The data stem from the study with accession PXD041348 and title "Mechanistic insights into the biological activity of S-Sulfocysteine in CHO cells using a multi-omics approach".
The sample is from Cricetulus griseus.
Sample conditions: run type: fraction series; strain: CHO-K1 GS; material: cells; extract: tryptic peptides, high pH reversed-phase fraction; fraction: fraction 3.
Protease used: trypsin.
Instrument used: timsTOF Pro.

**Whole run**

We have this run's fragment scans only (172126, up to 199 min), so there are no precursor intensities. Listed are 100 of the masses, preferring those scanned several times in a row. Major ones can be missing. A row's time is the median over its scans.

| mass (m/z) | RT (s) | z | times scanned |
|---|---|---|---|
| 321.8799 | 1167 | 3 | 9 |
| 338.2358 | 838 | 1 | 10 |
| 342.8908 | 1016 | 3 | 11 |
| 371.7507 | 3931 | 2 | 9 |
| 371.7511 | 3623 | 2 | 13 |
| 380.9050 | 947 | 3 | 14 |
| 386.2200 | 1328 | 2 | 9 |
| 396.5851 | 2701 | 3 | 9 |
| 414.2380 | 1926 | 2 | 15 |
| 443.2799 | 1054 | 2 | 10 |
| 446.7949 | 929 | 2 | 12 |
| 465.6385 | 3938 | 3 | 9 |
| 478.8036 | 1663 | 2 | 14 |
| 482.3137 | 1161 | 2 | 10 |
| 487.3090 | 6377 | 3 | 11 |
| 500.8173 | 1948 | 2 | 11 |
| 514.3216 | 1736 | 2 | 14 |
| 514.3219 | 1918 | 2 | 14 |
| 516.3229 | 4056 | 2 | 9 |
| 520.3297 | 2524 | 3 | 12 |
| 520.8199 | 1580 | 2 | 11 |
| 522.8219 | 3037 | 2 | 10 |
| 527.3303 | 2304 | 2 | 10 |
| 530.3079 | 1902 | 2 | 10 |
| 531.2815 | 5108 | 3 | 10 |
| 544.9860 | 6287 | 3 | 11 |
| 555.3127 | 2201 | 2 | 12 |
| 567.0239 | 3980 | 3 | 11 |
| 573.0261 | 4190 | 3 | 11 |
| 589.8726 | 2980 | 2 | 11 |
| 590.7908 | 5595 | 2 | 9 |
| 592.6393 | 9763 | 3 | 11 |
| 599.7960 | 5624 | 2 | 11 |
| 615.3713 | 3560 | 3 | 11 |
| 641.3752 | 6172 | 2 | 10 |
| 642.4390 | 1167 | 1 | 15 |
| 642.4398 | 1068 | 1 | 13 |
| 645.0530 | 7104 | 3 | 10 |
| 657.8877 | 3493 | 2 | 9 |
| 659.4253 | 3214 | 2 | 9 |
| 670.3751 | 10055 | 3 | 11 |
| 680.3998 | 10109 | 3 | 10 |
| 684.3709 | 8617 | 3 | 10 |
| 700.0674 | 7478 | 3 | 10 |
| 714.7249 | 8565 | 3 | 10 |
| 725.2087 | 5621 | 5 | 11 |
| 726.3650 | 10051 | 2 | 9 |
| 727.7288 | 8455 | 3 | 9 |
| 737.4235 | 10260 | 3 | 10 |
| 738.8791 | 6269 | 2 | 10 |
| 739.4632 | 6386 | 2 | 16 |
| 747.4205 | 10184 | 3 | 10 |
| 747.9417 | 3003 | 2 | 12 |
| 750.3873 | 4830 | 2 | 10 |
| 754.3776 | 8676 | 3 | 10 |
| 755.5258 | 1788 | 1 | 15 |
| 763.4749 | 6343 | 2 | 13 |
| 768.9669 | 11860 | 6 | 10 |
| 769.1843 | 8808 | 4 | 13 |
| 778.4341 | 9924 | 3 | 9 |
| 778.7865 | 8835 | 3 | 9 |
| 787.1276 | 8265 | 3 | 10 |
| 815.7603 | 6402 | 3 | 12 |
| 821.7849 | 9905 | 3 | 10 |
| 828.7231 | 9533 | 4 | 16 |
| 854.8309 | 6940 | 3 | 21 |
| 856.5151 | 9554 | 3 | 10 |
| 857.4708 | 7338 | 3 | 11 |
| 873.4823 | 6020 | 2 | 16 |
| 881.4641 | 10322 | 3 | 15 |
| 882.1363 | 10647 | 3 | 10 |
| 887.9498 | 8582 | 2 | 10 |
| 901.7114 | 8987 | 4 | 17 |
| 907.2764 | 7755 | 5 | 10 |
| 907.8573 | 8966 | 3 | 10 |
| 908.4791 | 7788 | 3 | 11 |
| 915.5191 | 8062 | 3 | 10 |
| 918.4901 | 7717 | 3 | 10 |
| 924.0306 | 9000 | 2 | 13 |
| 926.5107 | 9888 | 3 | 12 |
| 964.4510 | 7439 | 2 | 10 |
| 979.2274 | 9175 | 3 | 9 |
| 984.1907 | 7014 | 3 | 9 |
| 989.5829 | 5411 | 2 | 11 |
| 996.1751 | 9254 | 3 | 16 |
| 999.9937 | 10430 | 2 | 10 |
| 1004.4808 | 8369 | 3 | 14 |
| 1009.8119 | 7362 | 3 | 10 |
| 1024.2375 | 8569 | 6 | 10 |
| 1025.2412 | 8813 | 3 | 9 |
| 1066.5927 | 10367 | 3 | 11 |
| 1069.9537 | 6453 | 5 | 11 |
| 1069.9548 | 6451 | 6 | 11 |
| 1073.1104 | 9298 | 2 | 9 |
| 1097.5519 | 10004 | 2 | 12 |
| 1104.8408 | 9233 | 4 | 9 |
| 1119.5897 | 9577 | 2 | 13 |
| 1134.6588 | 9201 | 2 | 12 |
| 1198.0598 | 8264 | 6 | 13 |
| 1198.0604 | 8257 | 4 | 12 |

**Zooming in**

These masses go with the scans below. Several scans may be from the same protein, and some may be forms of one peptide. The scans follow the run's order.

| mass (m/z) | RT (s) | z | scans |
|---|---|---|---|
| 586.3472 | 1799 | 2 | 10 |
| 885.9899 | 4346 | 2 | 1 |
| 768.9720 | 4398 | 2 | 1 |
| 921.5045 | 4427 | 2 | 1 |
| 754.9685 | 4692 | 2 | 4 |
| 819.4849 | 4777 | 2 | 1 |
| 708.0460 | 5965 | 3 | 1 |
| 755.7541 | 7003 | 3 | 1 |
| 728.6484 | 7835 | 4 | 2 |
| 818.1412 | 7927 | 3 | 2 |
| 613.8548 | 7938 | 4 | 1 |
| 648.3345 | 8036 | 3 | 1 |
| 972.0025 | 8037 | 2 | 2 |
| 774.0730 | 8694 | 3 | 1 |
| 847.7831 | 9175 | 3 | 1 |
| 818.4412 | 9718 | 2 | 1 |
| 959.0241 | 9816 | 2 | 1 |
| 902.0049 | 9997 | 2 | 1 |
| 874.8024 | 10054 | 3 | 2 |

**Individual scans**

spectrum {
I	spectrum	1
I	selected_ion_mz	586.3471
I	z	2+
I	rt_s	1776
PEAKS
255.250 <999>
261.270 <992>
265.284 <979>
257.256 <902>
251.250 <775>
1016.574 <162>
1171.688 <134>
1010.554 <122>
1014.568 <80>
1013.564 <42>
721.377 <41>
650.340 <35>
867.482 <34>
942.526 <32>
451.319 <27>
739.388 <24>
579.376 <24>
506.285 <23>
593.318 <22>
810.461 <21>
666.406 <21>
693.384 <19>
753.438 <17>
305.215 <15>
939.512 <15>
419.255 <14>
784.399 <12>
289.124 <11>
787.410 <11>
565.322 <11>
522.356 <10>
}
Best match: [TMTpro]-GGSSGAK[TMTpro]
Assignment confidence: 0.90
Peak identities: 305.215 is whole tag | 419.255 is b2 | 451.319 is y1 | 506.285 is b3 | 522.356 is y2 | 565.322 is a4 | 579.376 is y3 | 593.318 is b4 | 650.340 is b5 | 666.406 is y4 | 693.384 is a6 | 721.377 is b6 | 753.438 is y5 | 810.461 is y6 | 1171.688 is prec

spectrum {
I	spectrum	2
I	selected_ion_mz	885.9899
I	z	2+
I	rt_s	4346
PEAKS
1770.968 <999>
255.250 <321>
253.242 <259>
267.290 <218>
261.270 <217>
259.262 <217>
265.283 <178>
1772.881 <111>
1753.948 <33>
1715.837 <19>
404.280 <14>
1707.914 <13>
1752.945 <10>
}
Best match: [TMTpro]-VINC[Carbamidomethyl]ADNTGAK[TMTpro]
Assignment confidence: 0.55
Peak identities: 404.280 is b1 | 1770.968 is prec

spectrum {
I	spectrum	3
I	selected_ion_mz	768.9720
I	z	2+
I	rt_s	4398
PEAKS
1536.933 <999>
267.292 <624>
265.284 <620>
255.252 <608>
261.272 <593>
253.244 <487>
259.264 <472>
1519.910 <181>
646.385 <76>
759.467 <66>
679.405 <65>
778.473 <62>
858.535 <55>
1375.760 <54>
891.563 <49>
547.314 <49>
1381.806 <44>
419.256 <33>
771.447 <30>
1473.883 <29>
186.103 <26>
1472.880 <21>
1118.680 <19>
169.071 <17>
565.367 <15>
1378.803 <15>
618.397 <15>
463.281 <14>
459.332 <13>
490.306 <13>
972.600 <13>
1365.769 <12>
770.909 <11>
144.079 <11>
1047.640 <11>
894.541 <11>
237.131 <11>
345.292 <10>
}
Best match: [TMTpro]-NAGVIVNNK[TMTpro]
Assignment confidence: 0.90
Peak identities: 419.256 is b1 | 547.314 is b3 | 565.367 is y2 | 646.385 is b4 | 679.405 is y3 | 759.467 is b5 | 778.473 is y4 | 858.535 is b6 | 891.563 is y5 | 1047.640 is y7 | 1118.680 is y8 | 1536.933 is prec

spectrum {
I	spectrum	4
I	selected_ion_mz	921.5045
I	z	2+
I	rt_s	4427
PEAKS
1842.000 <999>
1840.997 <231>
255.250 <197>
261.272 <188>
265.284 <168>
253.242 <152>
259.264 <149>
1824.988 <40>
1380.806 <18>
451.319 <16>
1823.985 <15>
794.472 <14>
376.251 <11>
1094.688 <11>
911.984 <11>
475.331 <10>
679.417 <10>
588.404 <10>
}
Best match: [TMTpro]-AVINC[Carbamidomethyl]ADNTGAK[TMTpro]
Assignment confidence: 0.90
Peak identities: 376.251 is b1 | 451.319 is y1 | 588.404 is b3 | 794.472 is y5 | 1842.000 is prec

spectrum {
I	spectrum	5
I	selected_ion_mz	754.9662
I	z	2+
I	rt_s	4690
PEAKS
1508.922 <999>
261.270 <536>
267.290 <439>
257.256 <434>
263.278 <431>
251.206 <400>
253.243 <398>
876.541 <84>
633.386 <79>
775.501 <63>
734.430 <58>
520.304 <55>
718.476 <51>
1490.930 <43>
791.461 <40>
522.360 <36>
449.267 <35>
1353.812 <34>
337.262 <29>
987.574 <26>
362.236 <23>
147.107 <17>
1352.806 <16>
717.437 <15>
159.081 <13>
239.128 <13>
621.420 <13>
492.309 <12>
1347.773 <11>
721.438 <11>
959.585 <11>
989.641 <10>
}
Best match: [TMTpro]-GSAITGPVAK[TMTpro]
Assignment confidence: 0.90
Peak identities: 362.236 is b1 | 449.267 is b2 | 492.309 is a3 | 520.304 is b3 | 522.360 is y2 | 621.420 is y3 | 633.386 is b4 | 718.476 is y4 | 734.430 is b5 | 775.501 is y5 | 791.461 is b6 | 876.541 is y6 | 959.585 is a8 | 987.574 is b8 | 989.641 is y7 | 1508.922 is prec

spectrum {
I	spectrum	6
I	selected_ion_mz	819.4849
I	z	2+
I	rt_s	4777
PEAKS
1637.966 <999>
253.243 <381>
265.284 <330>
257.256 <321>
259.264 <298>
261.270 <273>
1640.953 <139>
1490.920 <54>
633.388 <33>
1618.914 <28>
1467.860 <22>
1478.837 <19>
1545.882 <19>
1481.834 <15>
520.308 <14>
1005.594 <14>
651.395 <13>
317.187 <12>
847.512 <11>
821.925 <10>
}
Relative to scan 5, this peptide measures about 129.04 Da heavier. Shared peaks include that scan's b3 and b4. Moved by the same mass: scan 5's y2 to 651.395 (y3 here), y4 to 847.512 (y5 here), y6 to 1005.594 (y7 here).
Best match: [TMTpro]-GSAITGPVAK[TMTpro]E
Assignment confidence: 0.85
Peak identities: 520.308 is b3 | 633.388 is b4 | 651.395 is y3 | 847.512 is y5 | 1005.594 is y7 | 1490.920 is b10 | 1637.966 is prec

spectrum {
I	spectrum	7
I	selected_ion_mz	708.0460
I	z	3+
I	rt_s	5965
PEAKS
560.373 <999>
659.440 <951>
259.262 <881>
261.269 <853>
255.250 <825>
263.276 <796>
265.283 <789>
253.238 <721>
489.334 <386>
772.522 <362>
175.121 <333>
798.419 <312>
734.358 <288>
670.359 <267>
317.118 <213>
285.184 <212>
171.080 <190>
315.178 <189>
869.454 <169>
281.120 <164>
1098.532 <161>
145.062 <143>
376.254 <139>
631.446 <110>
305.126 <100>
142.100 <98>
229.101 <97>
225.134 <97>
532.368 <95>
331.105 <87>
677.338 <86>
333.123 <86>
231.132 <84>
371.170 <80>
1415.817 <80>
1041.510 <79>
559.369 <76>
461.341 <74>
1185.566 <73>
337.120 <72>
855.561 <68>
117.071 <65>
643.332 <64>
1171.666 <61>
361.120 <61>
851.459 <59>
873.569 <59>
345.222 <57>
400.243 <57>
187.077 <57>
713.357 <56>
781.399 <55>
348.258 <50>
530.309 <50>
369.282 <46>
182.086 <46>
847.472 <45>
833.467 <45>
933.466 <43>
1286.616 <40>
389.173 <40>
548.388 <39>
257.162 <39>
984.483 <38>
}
Best match: [TMTpro]-AIAVLTSGGDAQGM[Oxidation]NAAVR
Assignment confidence: 0.99
Peak identities: 175.121 is y1 | 257.162 is y2-NH3 | 333.123 is internal QGM[Oxidation] | 345.222 is y3 | 348.258 is a1 | 376.254 is b1 | 461.341 is a2 | 489.334 is b2 | 530.309 is y5 | 532.368 is a3 | 560.373 is b3 | 631.446 is a4 | 659.440 is b4 | 670.359 is y7-CH4SO | 677.338 is y6 | 734.358 is y7 | 772.522 is b5 | 798.419 is y8-CH4SO | 855.561 is b6-H2O | 869.454 is y9-CH4SO | 873.569 is b6 | 933.466 is y9 | 984.483 is y10-CH4SO | 1041.510 is y11-CH4SO | 1098.532 is y12-CH4SO | 1171.666 is b10-H2O | 1185.566 is y13-CH4SO

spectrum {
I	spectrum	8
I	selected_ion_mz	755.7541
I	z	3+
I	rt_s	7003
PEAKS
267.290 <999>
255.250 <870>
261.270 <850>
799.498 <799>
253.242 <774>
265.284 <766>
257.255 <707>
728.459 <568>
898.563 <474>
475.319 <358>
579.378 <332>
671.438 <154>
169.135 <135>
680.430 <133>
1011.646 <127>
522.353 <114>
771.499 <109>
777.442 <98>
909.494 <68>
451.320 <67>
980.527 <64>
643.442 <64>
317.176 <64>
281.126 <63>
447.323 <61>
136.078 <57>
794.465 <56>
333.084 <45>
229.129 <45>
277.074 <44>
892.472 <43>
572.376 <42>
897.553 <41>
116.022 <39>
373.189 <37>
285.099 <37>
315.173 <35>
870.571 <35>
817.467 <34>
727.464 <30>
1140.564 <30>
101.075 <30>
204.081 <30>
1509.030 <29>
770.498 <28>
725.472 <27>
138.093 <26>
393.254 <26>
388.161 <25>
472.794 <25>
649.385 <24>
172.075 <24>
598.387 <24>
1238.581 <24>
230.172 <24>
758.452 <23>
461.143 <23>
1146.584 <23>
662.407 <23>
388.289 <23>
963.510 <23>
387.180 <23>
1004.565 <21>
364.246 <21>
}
Relative to scan 4, this peptide measures about 423.25 Da heavier. The peaks in common include that scan's y1 and y5. Moved by the same mass: that scan's b1 to 799.498 (b6 here), b3 to 1011.646 (b8 here).
Best match: [TMTpro]-GLPVGAVINC[Carbamidomethyl]ADNTGAK[TMTpro]
Assignment confidence: 0.99
Peak identities: 388.161 is internal INC[Carbamidomethyl] | 447.323 is a2 | 451.320 is y1 | 461.143 is internal NC[Carbamidomethyl]AD | 475.319 is b2 | 522.353 is y2 | 572.376 is b3 | 579.378 is y3 | 643.442 is a4 | 662.407 is y4-H2O | 671.438 is b4 | 680.430 is y4 | 728.459 is b5 | 771.499 is a6 | 777.442 is y5-NH3 | 794.465 is y5 | 799.498 is b6 | 870.571 is a7 | 892.472 is y6-NH3 | 898.563 is b7 | 909.494 is y6 | 963.510 is y7-NH3 | 980.527 is y7 | 1011.646 is b8 | 1140.564 is y8

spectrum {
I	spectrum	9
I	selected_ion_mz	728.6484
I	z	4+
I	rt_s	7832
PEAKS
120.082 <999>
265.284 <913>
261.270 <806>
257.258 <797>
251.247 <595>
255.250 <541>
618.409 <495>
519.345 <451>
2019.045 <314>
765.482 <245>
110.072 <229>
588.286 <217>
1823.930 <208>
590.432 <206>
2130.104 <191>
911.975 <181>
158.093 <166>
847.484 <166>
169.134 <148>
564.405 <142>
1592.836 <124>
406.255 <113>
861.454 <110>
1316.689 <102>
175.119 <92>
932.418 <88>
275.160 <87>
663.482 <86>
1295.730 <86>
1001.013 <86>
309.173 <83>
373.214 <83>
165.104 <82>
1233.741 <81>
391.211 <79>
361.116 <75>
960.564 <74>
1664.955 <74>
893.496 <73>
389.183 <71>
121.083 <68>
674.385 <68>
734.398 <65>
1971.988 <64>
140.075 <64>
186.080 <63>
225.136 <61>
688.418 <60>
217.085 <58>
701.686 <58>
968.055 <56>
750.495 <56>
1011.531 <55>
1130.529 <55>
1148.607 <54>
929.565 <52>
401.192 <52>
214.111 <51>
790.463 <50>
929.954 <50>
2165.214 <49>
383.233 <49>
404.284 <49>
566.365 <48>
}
Best match: [TMTpro]-TLVFQPVTELK[TMTpro]DQTDFEHR
Assignment confidence: 0.99
Peak identities: 110.072 is imm. H | 120.082 is imm. F | 158.093 is y1-NH3 | 175.119 is y1 | 406.255 is b1 | 519.345 is b2 | 588.286 is y4 | 618.409 is b3 | 765.482 is b4 | 790.463 is internal ELK[TMTpro]D | 861.454 is y11++ | 911.975 is y12++ | 932.418 is y7 | 1001.013 is y14-H2O++ | 1592.836 is y10 | 2019.045 is y14 | 2130.104 is y15-NH3

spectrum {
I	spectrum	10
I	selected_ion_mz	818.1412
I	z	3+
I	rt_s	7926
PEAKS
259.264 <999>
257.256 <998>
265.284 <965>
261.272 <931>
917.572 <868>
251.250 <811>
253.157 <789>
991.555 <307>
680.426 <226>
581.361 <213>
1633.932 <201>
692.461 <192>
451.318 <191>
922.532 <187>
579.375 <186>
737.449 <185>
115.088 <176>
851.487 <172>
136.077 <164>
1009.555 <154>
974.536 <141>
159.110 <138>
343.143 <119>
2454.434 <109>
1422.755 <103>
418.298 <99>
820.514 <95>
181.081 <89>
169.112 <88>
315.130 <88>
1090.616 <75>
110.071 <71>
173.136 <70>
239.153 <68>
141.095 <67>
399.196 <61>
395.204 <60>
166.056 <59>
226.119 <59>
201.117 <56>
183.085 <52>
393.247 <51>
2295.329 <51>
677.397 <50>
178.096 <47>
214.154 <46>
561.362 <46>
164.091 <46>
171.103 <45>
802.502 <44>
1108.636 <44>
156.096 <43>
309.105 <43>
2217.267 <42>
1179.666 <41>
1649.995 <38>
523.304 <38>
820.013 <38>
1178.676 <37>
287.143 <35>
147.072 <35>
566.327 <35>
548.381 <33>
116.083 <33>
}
Best match: [TMTpro]-IYVGNASVAQDIPQLQK[TMTpro]
Assignment confidence: 0.99
Peak identities: 136.077 is imm. Y | 315.130 is internal AQD | 418.298 is b1 | 451.318 is y1 | 579.375 is y2 | 581.361 is b2 | 680.426 is b3 | 692.461 is y3 | 737.449 is b4 | 820.514 is y4 | 851.487 is b5 | 917.572 is y5 | 922.532 is b6 | 991.555 is b7-H2O | 1009.555 is b7 | 1090.616 is b8-H2O | 1108.636 is b8 | 1179.666 is b9 | 1422.755 is b11

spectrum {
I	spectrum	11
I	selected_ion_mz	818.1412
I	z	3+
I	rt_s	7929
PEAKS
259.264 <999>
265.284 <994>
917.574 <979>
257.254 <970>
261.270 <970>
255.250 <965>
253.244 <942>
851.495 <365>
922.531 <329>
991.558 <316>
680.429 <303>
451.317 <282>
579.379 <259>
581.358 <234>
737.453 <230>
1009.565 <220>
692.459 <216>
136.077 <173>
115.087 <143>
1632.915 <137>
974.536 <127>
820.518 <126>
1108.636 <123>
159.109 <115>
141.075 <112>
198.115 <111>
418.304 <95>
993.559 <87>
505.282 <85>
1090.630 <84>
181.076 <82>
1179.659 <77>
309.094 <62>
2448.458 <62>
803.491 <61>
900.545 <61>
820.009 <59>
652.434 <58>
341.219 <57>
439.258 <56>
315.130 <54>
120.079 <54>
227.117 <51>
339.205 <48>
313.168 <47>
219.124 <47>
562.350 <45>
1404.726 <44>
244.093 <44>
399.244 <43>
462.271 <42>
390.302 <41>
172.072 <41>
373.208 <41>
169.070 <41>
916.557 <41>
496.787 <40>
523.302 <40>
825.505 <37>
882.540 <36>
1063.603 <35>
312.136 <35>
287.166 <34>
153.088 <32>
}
The same precursor as scan 10 and at about the same time. The peaks in common include that scan's b7, b8, b9, y1, y2, y3, y4 and y5.
Best match: [TMTpro]-IYVGNASVAQDIPQLQK[TMTpro]
Assignment confidence: 0.99
Peak identities: 136.077 is imm. Y | 315.130 is internal AQD | 339.205 is internal IPQ | 390.302 is a1 | 418.304 is b1 | 451.317 is y1 | 562.350 is y2-NH3 | 579.379 is y2 | 581.358 is b2 | 652.434 is a3 | 680.429 is b3 | 692.459 is y3 | 737.453 is b4 | 803.491 is y4-NH3 | 820.518 is y4 | 851.495 is b5 | 900.545 is y5-NH3 | 917.574 is y5 | 922.531 is b6 | 991.558 is b7-H2O | 1009.565 is b7 | 1090.630 is b8-H2O | 1108.636 is b8 | 1179.659 is b9 | 1404.726 is b11-H2O | 1632.915 is b13

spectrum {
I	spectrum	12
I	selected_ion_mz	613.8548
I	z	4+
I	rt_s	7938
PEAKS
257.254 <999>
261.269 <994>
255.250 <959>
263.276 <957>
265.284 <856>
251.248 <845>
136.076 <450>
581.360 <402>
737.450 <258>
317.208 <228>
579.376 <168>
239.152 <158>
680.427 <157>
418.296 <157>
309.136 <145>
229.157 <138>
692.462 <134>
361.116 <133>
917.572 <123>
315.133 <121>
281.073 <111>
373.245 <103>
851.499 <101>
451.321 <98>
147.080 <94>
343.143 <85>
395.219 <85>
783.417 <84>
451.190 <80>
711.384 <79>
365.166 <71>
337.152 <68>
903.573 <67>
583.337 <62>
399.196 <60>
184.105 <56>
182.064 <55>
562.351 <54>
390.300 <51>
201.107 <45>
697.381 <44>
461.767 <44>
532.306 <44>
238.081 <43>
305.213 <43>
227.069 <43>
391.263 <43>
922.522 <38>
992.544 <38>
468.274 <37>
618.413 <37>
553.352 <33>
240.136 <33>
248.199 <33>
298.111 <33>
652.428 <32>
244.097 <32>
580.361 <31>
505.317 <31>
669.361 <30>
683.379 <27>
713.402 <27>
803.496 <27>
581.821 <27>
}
The same neutral mass as scan 10, at another charge and at about the same time. Shared peaks include that scan's b3, b4, b5, b6, y1, y2, y3 and y5.
Best match: [TMTpro]-IYVGNASVAQDIPQLQK[TMTpro]
Assignment confidence: 0.99
Peak identities: 136.076 is imm. Y | 305.213 is whole tag | 390.300 is a1 | 418.296 is b1 | 451.321 is y1 | 562.351 is y2-NH3 | 579.376 is y2 | 581.360 is b2 | 652.428 is a3 | 680.427 is b3 | 692.462 is y3 | 737.450 is b4 | 803.496 is y4-NH3 | 851.499 is b5 | 917.572 is y5 | 922.522 is b6 | 992.544 is b7-NH3

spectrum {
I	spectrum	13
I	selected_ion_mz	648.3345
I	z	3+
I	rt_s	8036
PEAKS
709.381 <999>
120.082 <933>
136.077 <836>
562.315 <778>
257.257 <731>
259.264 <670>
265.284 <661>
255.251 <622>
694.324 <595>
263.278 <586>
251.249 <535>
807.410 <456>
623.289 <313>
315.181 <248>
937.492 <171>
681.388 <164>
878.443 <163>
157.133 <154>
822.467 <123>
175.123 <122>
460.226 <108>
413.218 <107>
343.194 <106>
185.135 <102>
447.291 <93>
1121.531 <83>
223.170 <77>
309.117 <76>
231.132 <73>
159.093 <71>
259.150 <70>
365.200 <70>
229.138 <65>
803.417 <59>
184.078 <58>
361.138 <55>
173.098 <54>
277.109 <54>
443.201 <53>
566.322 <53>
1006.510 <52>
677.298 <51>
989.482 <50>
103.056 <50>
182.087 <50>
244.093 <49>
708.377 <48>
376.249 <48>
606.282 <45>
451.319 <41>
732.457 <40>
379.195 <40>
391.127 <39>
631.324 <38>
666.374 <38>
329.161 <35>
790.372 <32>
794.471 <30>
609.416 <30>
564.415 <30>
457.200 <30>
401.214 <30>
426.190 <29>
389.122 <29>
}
Best match: [TMTpro]-AADFIDQALAYNNGR
Assignment confidence: 0.99
Peak identities: 120.082 is imm. F | 136.077 is imm. Y | 244.093 is internal DQ | 329.161 is y3-NH3 | 376.249 is b1 | 443.201 is y4-NH3 | 447.291 is b2 | 460.226 is y4 | 562.315 is b3 | 623.289 is y5 | 677.298 is y6-NH3 | 681.388 is a4 | 694.324 is y6 | 709.381 is b4 | 794.471 is a5 | 807.410 is y7 | 822.467 is b5 | 878.443 is y8 | 937.492 is b6 | 989.482 is y9-NH3 | 1006.510 is y9 | 1121.531 is y10

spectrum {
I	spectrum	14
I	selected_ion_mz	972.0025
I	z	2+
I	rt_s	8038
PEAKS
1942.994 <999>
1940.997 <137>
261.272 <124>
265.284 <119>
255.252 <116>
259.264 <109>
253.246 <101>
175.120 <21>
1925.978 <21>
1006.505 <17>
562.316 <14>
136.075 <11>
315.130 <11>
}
Best match: [TMTpro]-AADFIDQALAYNNGR
Assignment confidence: 0.60
Peak identities: 136.075 is imm. Y | 175.120 is y1 | 562.316 is b3 | 1006.505 is y9 | 1942.994 is prec

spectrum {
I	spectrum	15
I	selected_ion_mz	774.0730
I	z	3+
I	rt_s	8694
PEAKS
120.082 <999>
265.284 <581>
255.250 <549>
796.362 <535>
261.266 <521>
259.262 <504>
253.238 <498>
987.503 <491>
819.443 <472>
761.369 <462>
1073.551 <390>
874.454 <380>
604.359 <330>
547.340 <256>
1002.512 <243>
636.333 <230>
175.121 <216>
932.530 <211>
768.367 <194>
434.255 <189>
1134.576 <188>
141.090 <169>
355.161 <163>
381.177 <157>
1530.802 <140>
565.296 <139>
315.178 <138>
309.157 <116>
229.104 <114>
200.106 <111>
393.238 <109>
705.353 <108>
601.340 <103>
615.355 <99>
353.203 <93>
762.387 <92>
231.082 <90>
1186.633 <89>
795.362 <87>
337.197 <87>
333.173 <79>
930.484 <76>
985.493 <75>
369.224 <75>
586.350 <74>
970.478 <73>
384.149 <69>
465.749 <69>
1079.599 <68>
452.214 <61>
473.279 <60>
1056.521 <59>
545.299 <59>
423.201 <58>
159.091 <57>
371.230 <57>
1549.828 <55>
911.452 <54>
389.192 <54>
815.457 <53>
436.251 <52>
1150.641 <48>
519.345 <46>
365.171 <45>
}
Best match: [TMTpro]-EIGPNDGFLAQLC[Carbamidomethyl]QLNAR
Assignment confidence: 0.99
Peak identities: 120.082 is imm. F | 175.121 is y1 | 384.149 is internal GPND | 434.255 is b1 | 473.279 is y4 | 519.345 is a2 | 547.340 is b2 | 586.350 is b3-H2O | 601.340 is y5 | 604.359 is b3 | 761.369 is y6 | 815.457 is b5 | 874.454 is y7 | 930.484 is b6 | 970.478 is b7-NH3 | 985.493 is y8-NH3 | 987.503 is b7 | 1002.512 is y8 | 1056.521 is y9-NH3 | 1073.551 is y9 | 1134.576 is b8 | 1186.633 is y10

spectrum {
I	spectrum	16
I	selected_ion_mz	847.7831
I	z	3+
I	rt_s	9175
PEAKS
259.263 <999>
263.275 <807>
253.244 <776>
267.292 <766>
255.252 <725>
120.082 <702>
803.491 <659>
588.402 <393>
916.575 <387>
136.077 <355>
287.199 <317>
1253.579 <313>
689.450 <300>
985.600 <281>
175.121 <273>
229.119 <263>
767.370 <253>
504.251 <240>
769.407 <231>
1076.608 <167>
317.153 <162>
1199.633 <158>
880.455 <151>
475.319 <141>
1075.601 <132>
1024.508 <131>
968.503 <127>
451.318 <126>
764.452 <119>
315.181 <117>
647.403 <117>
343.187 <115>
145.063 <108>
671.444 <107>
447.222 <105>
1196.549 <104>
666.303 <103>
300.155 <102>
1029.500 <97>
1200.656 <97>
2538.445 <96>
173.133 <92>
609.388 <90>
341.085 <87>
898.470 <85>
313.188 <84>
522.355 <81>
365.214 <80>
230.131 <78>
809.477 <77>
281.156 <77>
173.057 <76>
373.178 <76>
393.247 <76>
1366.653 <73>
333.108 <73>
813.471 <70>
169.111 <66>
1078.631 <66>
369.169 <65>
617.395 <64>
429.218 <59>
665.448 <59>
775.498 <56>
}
Best match: [TMTpro]-LGITNLC[Carbamidomethyl]VIGGDGSLTGADTFR
Assignment confidence: 0.99
Peak identities: 120.082 is imm. F | 175.121 is y1 | 475.319 is b2 | 504.251 is y10-NH3++ | 588.402 is b3 | 671.444 is b4-H2O | 689.450 is b4 | 767.370 is y7 | 775.498 is a5 | 803.491 is b5 | 880.455 is y8 | 916.575 is b6 | 1024.508 is y10 | 1076.608 is b7 | 1196.549 is y12 | 1253.579 is y13 | 1366.653 is y14

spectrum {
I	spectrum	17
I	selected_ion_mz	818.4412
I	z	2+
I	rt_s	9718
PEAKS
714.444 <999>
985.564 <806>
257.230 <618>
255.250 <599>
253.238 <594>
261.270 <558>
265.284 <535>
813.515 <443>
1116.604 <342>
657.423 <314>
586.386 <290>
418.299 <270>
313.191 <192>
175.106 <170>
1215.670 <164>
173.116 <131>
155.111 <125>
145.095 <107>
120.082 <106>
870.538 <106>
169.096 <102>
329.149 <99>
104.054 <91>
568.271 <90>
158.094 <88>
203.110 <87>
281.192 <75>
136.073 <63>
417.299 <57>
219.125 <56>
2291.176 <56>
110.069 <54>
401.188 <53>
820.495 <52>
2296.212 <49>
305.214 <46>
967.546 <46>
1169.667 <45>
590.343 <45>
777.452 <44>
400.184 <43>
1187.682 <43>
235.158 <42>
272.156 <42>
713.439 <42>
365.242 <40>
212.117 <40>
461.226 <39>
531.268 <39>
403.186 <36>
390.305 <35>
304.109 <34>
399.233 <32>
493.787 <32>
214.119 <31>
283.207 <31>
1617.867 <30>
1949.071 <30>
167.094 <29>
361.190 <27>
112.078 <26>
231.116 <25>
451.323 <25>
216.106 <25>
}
Best match: [TMTpro]-LPAAGVGDMVMATV
Assignment confidence: 0.99
Peak identities: 104.054 is imm. M | 169.096 is internal PA | 214.119 is internal GVG | 231.116 is internal MV | 305.214 is whole tag | 390.305 is a1 | 418.299 is b1 | 586.386 is b3 | 657.423 is b4 | 714.444 is b5 | 813.515 is b6 | 870.538 is b7 | 967.546 is b8-H2O | 985.564 is b8 | 1116.604 is b9 | 1187.682 is a10 | 1215.670 is b10

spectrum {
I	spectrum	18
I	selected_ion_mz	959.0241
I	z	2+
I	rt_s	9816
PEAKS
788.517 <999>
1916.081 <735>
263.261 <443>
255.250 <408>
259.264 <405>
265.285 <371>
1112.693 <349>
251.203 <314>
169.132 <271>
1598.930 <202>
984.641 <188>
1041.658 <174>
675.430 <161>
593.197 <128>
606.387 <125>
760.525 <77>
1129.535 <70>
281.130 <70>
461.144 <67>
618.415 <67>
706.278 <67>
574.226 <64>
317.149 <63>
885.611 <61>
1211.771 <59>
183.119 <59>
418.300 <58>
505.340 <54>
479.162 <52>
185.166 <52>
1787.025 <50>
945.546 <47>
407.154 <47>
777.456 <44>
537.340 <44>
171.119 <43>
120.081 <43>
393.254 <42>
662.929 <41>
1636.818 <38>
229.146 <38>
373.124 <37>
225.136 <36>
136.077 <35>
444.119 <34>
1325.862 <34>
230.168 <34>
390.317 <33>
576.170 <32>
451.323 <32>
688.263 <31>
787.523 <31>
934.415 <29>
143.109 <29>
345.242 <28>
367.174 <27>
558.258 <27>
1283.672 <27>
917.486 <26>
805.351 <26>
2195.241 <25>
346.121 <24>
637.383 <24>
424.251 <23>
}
Best match: [TMTpro]-ISLGLPVGAVINC[Carbamidomethyl]ADN
Assignment confidence: 0.99
Peak identities: 346.121 is internal NC[Carbamidomethyl]A | 418.300 is b1 | 461.144 is y4-H2O | 479.162 is y4 | 505.340 is b2 | 537.340 is internal PVGAVI | 576.170 is y5-NH3 | 593.197 is y5 | 618.415 is b3 | 675.430 is b4 | 688.263 is y6-H2O | 706.278 is y6 | 760.525 is a5 | 788.517 is b5 | 805.351 is y7 | 984.641 is b7 | 1041.658 is b8 | 1112.693 is b9 | 1129.535 is y11 | 1211.771 is b10 | 1598.930 is b13

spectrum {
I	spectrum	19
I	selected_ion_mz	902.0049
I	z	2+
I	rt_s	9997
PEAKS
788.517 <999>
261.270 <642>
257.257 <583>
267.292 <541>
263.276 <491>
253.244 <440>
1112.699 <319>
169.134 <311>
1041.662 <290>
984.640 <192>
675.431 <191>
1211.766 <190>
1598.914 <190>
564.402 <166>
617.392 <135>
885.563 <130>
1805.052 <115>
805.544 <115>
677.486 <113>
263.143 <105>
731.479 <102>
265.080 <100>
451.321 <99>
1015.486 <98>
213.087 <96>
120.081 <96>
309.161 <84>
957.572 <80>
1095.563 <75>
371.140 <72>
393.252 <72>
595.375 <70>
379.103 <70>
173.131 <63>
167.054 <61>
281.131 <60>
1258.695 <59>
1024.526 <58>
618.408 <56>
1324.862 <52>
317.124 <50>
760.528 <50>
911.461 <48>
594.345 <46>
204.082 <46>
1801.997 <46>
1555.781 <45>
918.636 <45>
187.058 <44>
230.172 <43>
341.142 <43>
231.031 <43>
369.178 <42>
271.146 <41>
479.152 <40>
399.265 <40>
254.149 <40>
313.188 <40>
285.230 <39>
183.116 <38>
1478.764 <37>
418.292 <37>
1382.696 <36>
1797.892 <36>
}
Compared with scan 18, the neutral mass is about 114.04 Da lighter. The peaks in common include that scan's b3, b4, b5, b7, b8, b9, b10 and b13. Shifted by that mass: that scan's y5 to 479.152 (y4 here), y11 to 1015.486 (y10 here).
Best match: [TMTpro]-ISLGLPVGAVINC[Carbamidomethyl]AD
Assignment confidence: 0.99
Peak identities: 254.149 is internal PVG | 418.292 is b1 | 479.152 is y4 | 618.408 is b3 | 675.431 is b4 | 788.517 is b5 | 885.563 is b6 | 984.640 is b7 | 1015.486 is y10 | 1041.662 is b8 | 1112.699 is b9 | 1211.766 is b10 | 1324.862 is b11 | 1598.914 is b13

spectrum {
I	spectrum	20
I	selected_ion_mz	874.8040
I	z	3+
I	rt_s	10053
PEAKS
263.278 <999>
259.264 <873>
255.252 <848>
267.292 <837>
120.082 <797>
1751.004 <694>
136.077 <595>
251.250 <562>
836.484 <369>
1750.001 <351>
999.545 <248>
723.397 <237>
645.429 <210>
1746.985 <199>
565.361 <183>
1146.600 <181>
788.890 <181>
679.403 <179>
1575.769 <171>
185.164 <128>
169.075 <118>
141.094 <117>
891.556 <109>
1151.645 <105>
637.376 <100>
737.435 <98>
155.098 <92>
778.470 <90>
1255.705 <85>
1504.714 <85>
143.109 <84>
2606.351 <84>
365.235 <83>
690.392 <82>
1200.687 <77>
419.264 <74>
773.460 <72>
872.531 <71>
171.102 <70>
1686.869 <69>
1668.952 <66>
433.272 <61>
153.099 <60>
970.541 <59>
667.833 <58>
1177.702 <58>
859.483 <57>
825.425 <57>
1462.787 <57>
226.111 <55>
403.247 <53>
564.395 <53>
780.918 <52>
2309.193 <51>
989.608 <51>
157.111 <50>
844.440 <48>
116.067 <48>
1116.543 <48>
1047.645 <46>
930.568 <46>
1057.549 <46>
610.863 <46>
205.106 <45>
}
Relative to scan 3, this peptide measures about 1085.46 Da heavier. The peaks in common include that scan's y2, y3, y4, y5 and y7. Moved by the same mass: scan 3's b1 to 1504.714 (b10 here).
Best match: [TMTpro]-DGVFLYFEDNAGVIVNNK[TMTpro]
Assignment confidence: 0.99
Peak identities: 120.082 is imm. F | 136.077 is imm. Y | 565.361 is y2 | 679.403 is y3 | 723.397 is b4 | 778.470 is y4 | 836.484 is b5 | 891.556 is y5 | 999.545 is b6 | 1047.645 is y7 | 1504.714 is b10 | 1575.769 is b11

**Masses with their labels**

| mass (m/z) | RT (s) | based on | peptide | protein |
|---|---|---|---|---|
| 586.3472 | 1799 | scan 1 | [TMTpro]-GGSSGAK[TMTpro] | Large ribosomal subunit protein uL14 (A0A061I021) |
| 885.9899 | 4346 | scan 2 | [TMTpro]-VINC[Carbamidomethyl]ADNTGAK[TMTpro] (uncertain) | Large ribosomal subunit protein uL14 (A0A061I021), if the peptide is right |
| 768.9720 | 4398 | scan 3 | [TMTpro]-NAGVIVNNK[TMTpro] | Large ribosomal subunit protein uL14 (A0A061I021) |
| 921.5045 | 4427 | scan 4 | [TMTpro]-AVINC[Carbamidomethyl]ADNTGAK[TMTpro] | Large ribosomal subunit protein uL14 (A0A061I021) |
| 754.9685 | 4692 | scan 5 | [TMTpro]-GSAITGPVAK[TMTpro] | Large ribosomal subunit protein uL14 (A0A061I021) |
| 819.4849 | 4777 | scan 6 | [TMTpro]-GSAITGPVAK[TMTpro]E | Large ribosomal subunit protein uL14 (A0A061I021) |
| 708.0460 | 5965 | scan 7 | [TMTpro]-AIAVLTSGGDAQGM[Oxidation]NAAVR | Pfkm |
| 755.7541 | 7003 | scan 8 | [TMTpro]-GLPVGAVINC[Carbamidomethyl]ADNTGAK[TMTpro] | Large ribosomal subunit protein uL14 (A0A061I021) |
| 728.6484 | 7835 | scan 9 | [TMTpro]-TLVFQPVTELK[TMTpro]DQTDFEHR | Pfkm |
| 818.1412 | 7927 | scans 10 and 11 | [TMTpro]-IYVGNASVAQDIPQLQK[TMTpro] | Dual specificity protein phosphatase 3 (G3HLI3) |
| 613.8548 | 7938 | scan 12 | [TMTpro]-IYVGNASVAQDIPQLQK[TMTpro] | Dual specificity protein phosphatase 3 (G3HLI3) |
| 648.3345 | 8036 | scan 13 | [TMTpro]-AADFIDQALAYNNGR | Dual specificity protein phosphatase 3 (G3HLI3) |
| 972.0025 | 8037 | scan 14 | [TMTpro]-AADFIDQALAYNNGR (uncertain) | Dual specificity protein phosphatase 3 (G3HLI3), if the peptide is right |
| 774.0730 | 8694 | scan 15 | [TMTpro]-EIGPNDGFLAQLC[Carbamidomethyl]QLNAR | Dual specificity protein phosphatase 3 (G3HLI3) |
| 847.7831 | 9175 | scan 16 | [TMTpro]-LGITNLC[Carbamidomethyl]VIGGDGSLTGADTFR | Pfkm |
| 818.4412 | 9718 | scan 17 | [TMTpro]-LPAAGVGDMVMATV | Large ribosomal subunit protein uL14 (A0A061I021) |
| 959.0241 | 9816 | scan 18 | [TMTpro]-ISLGLPVGAVINC[Carbamidomethyl]ADN | Large ribosomal subunit protein uL14 (A0A061I021) |
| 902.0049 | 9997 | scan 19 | [TMTpro]-ISLGLPVGAVINC[Carbamidomethyl]AD | Large ribosomal subunit protein uL14 (A0A061I021) |
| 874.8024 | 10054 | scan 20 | [TMTpro]-DGVFLYFEDNAGVIVNNK[TMTpro] | Large ribosomal subunit protein uL14 (A0A061I021) |

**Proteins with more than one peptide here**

- Scans 1, 3, 4, 5, 6, 8, 17, 18, 19 and 20: 10 peptides of Large ribosomal subunit protein uL14 (H671_7g18546, A0A061I021). These scans cover residues 165-171, 174-193, 210-223, 250-267 and 272-282 of its 298 residues. Scan 2 may belong here too.
- Scans 7, 9 and 16: 3 peptides of ATP-dependent 6-phosphofructokinase (Pfkm, A0A061IK94). These scans cover residues 88-106, 179-200 and 788-806 of its 851 residues.
- Scans 10, 11, 12, 13 and 15: 3 peptides of Dual specificity protein phosphatase 3 (I79_011573, G3HLI3). These scans cover residues 281-297, 349-363 and 403-420 of its 429 residues. Scan 14 may belong here too.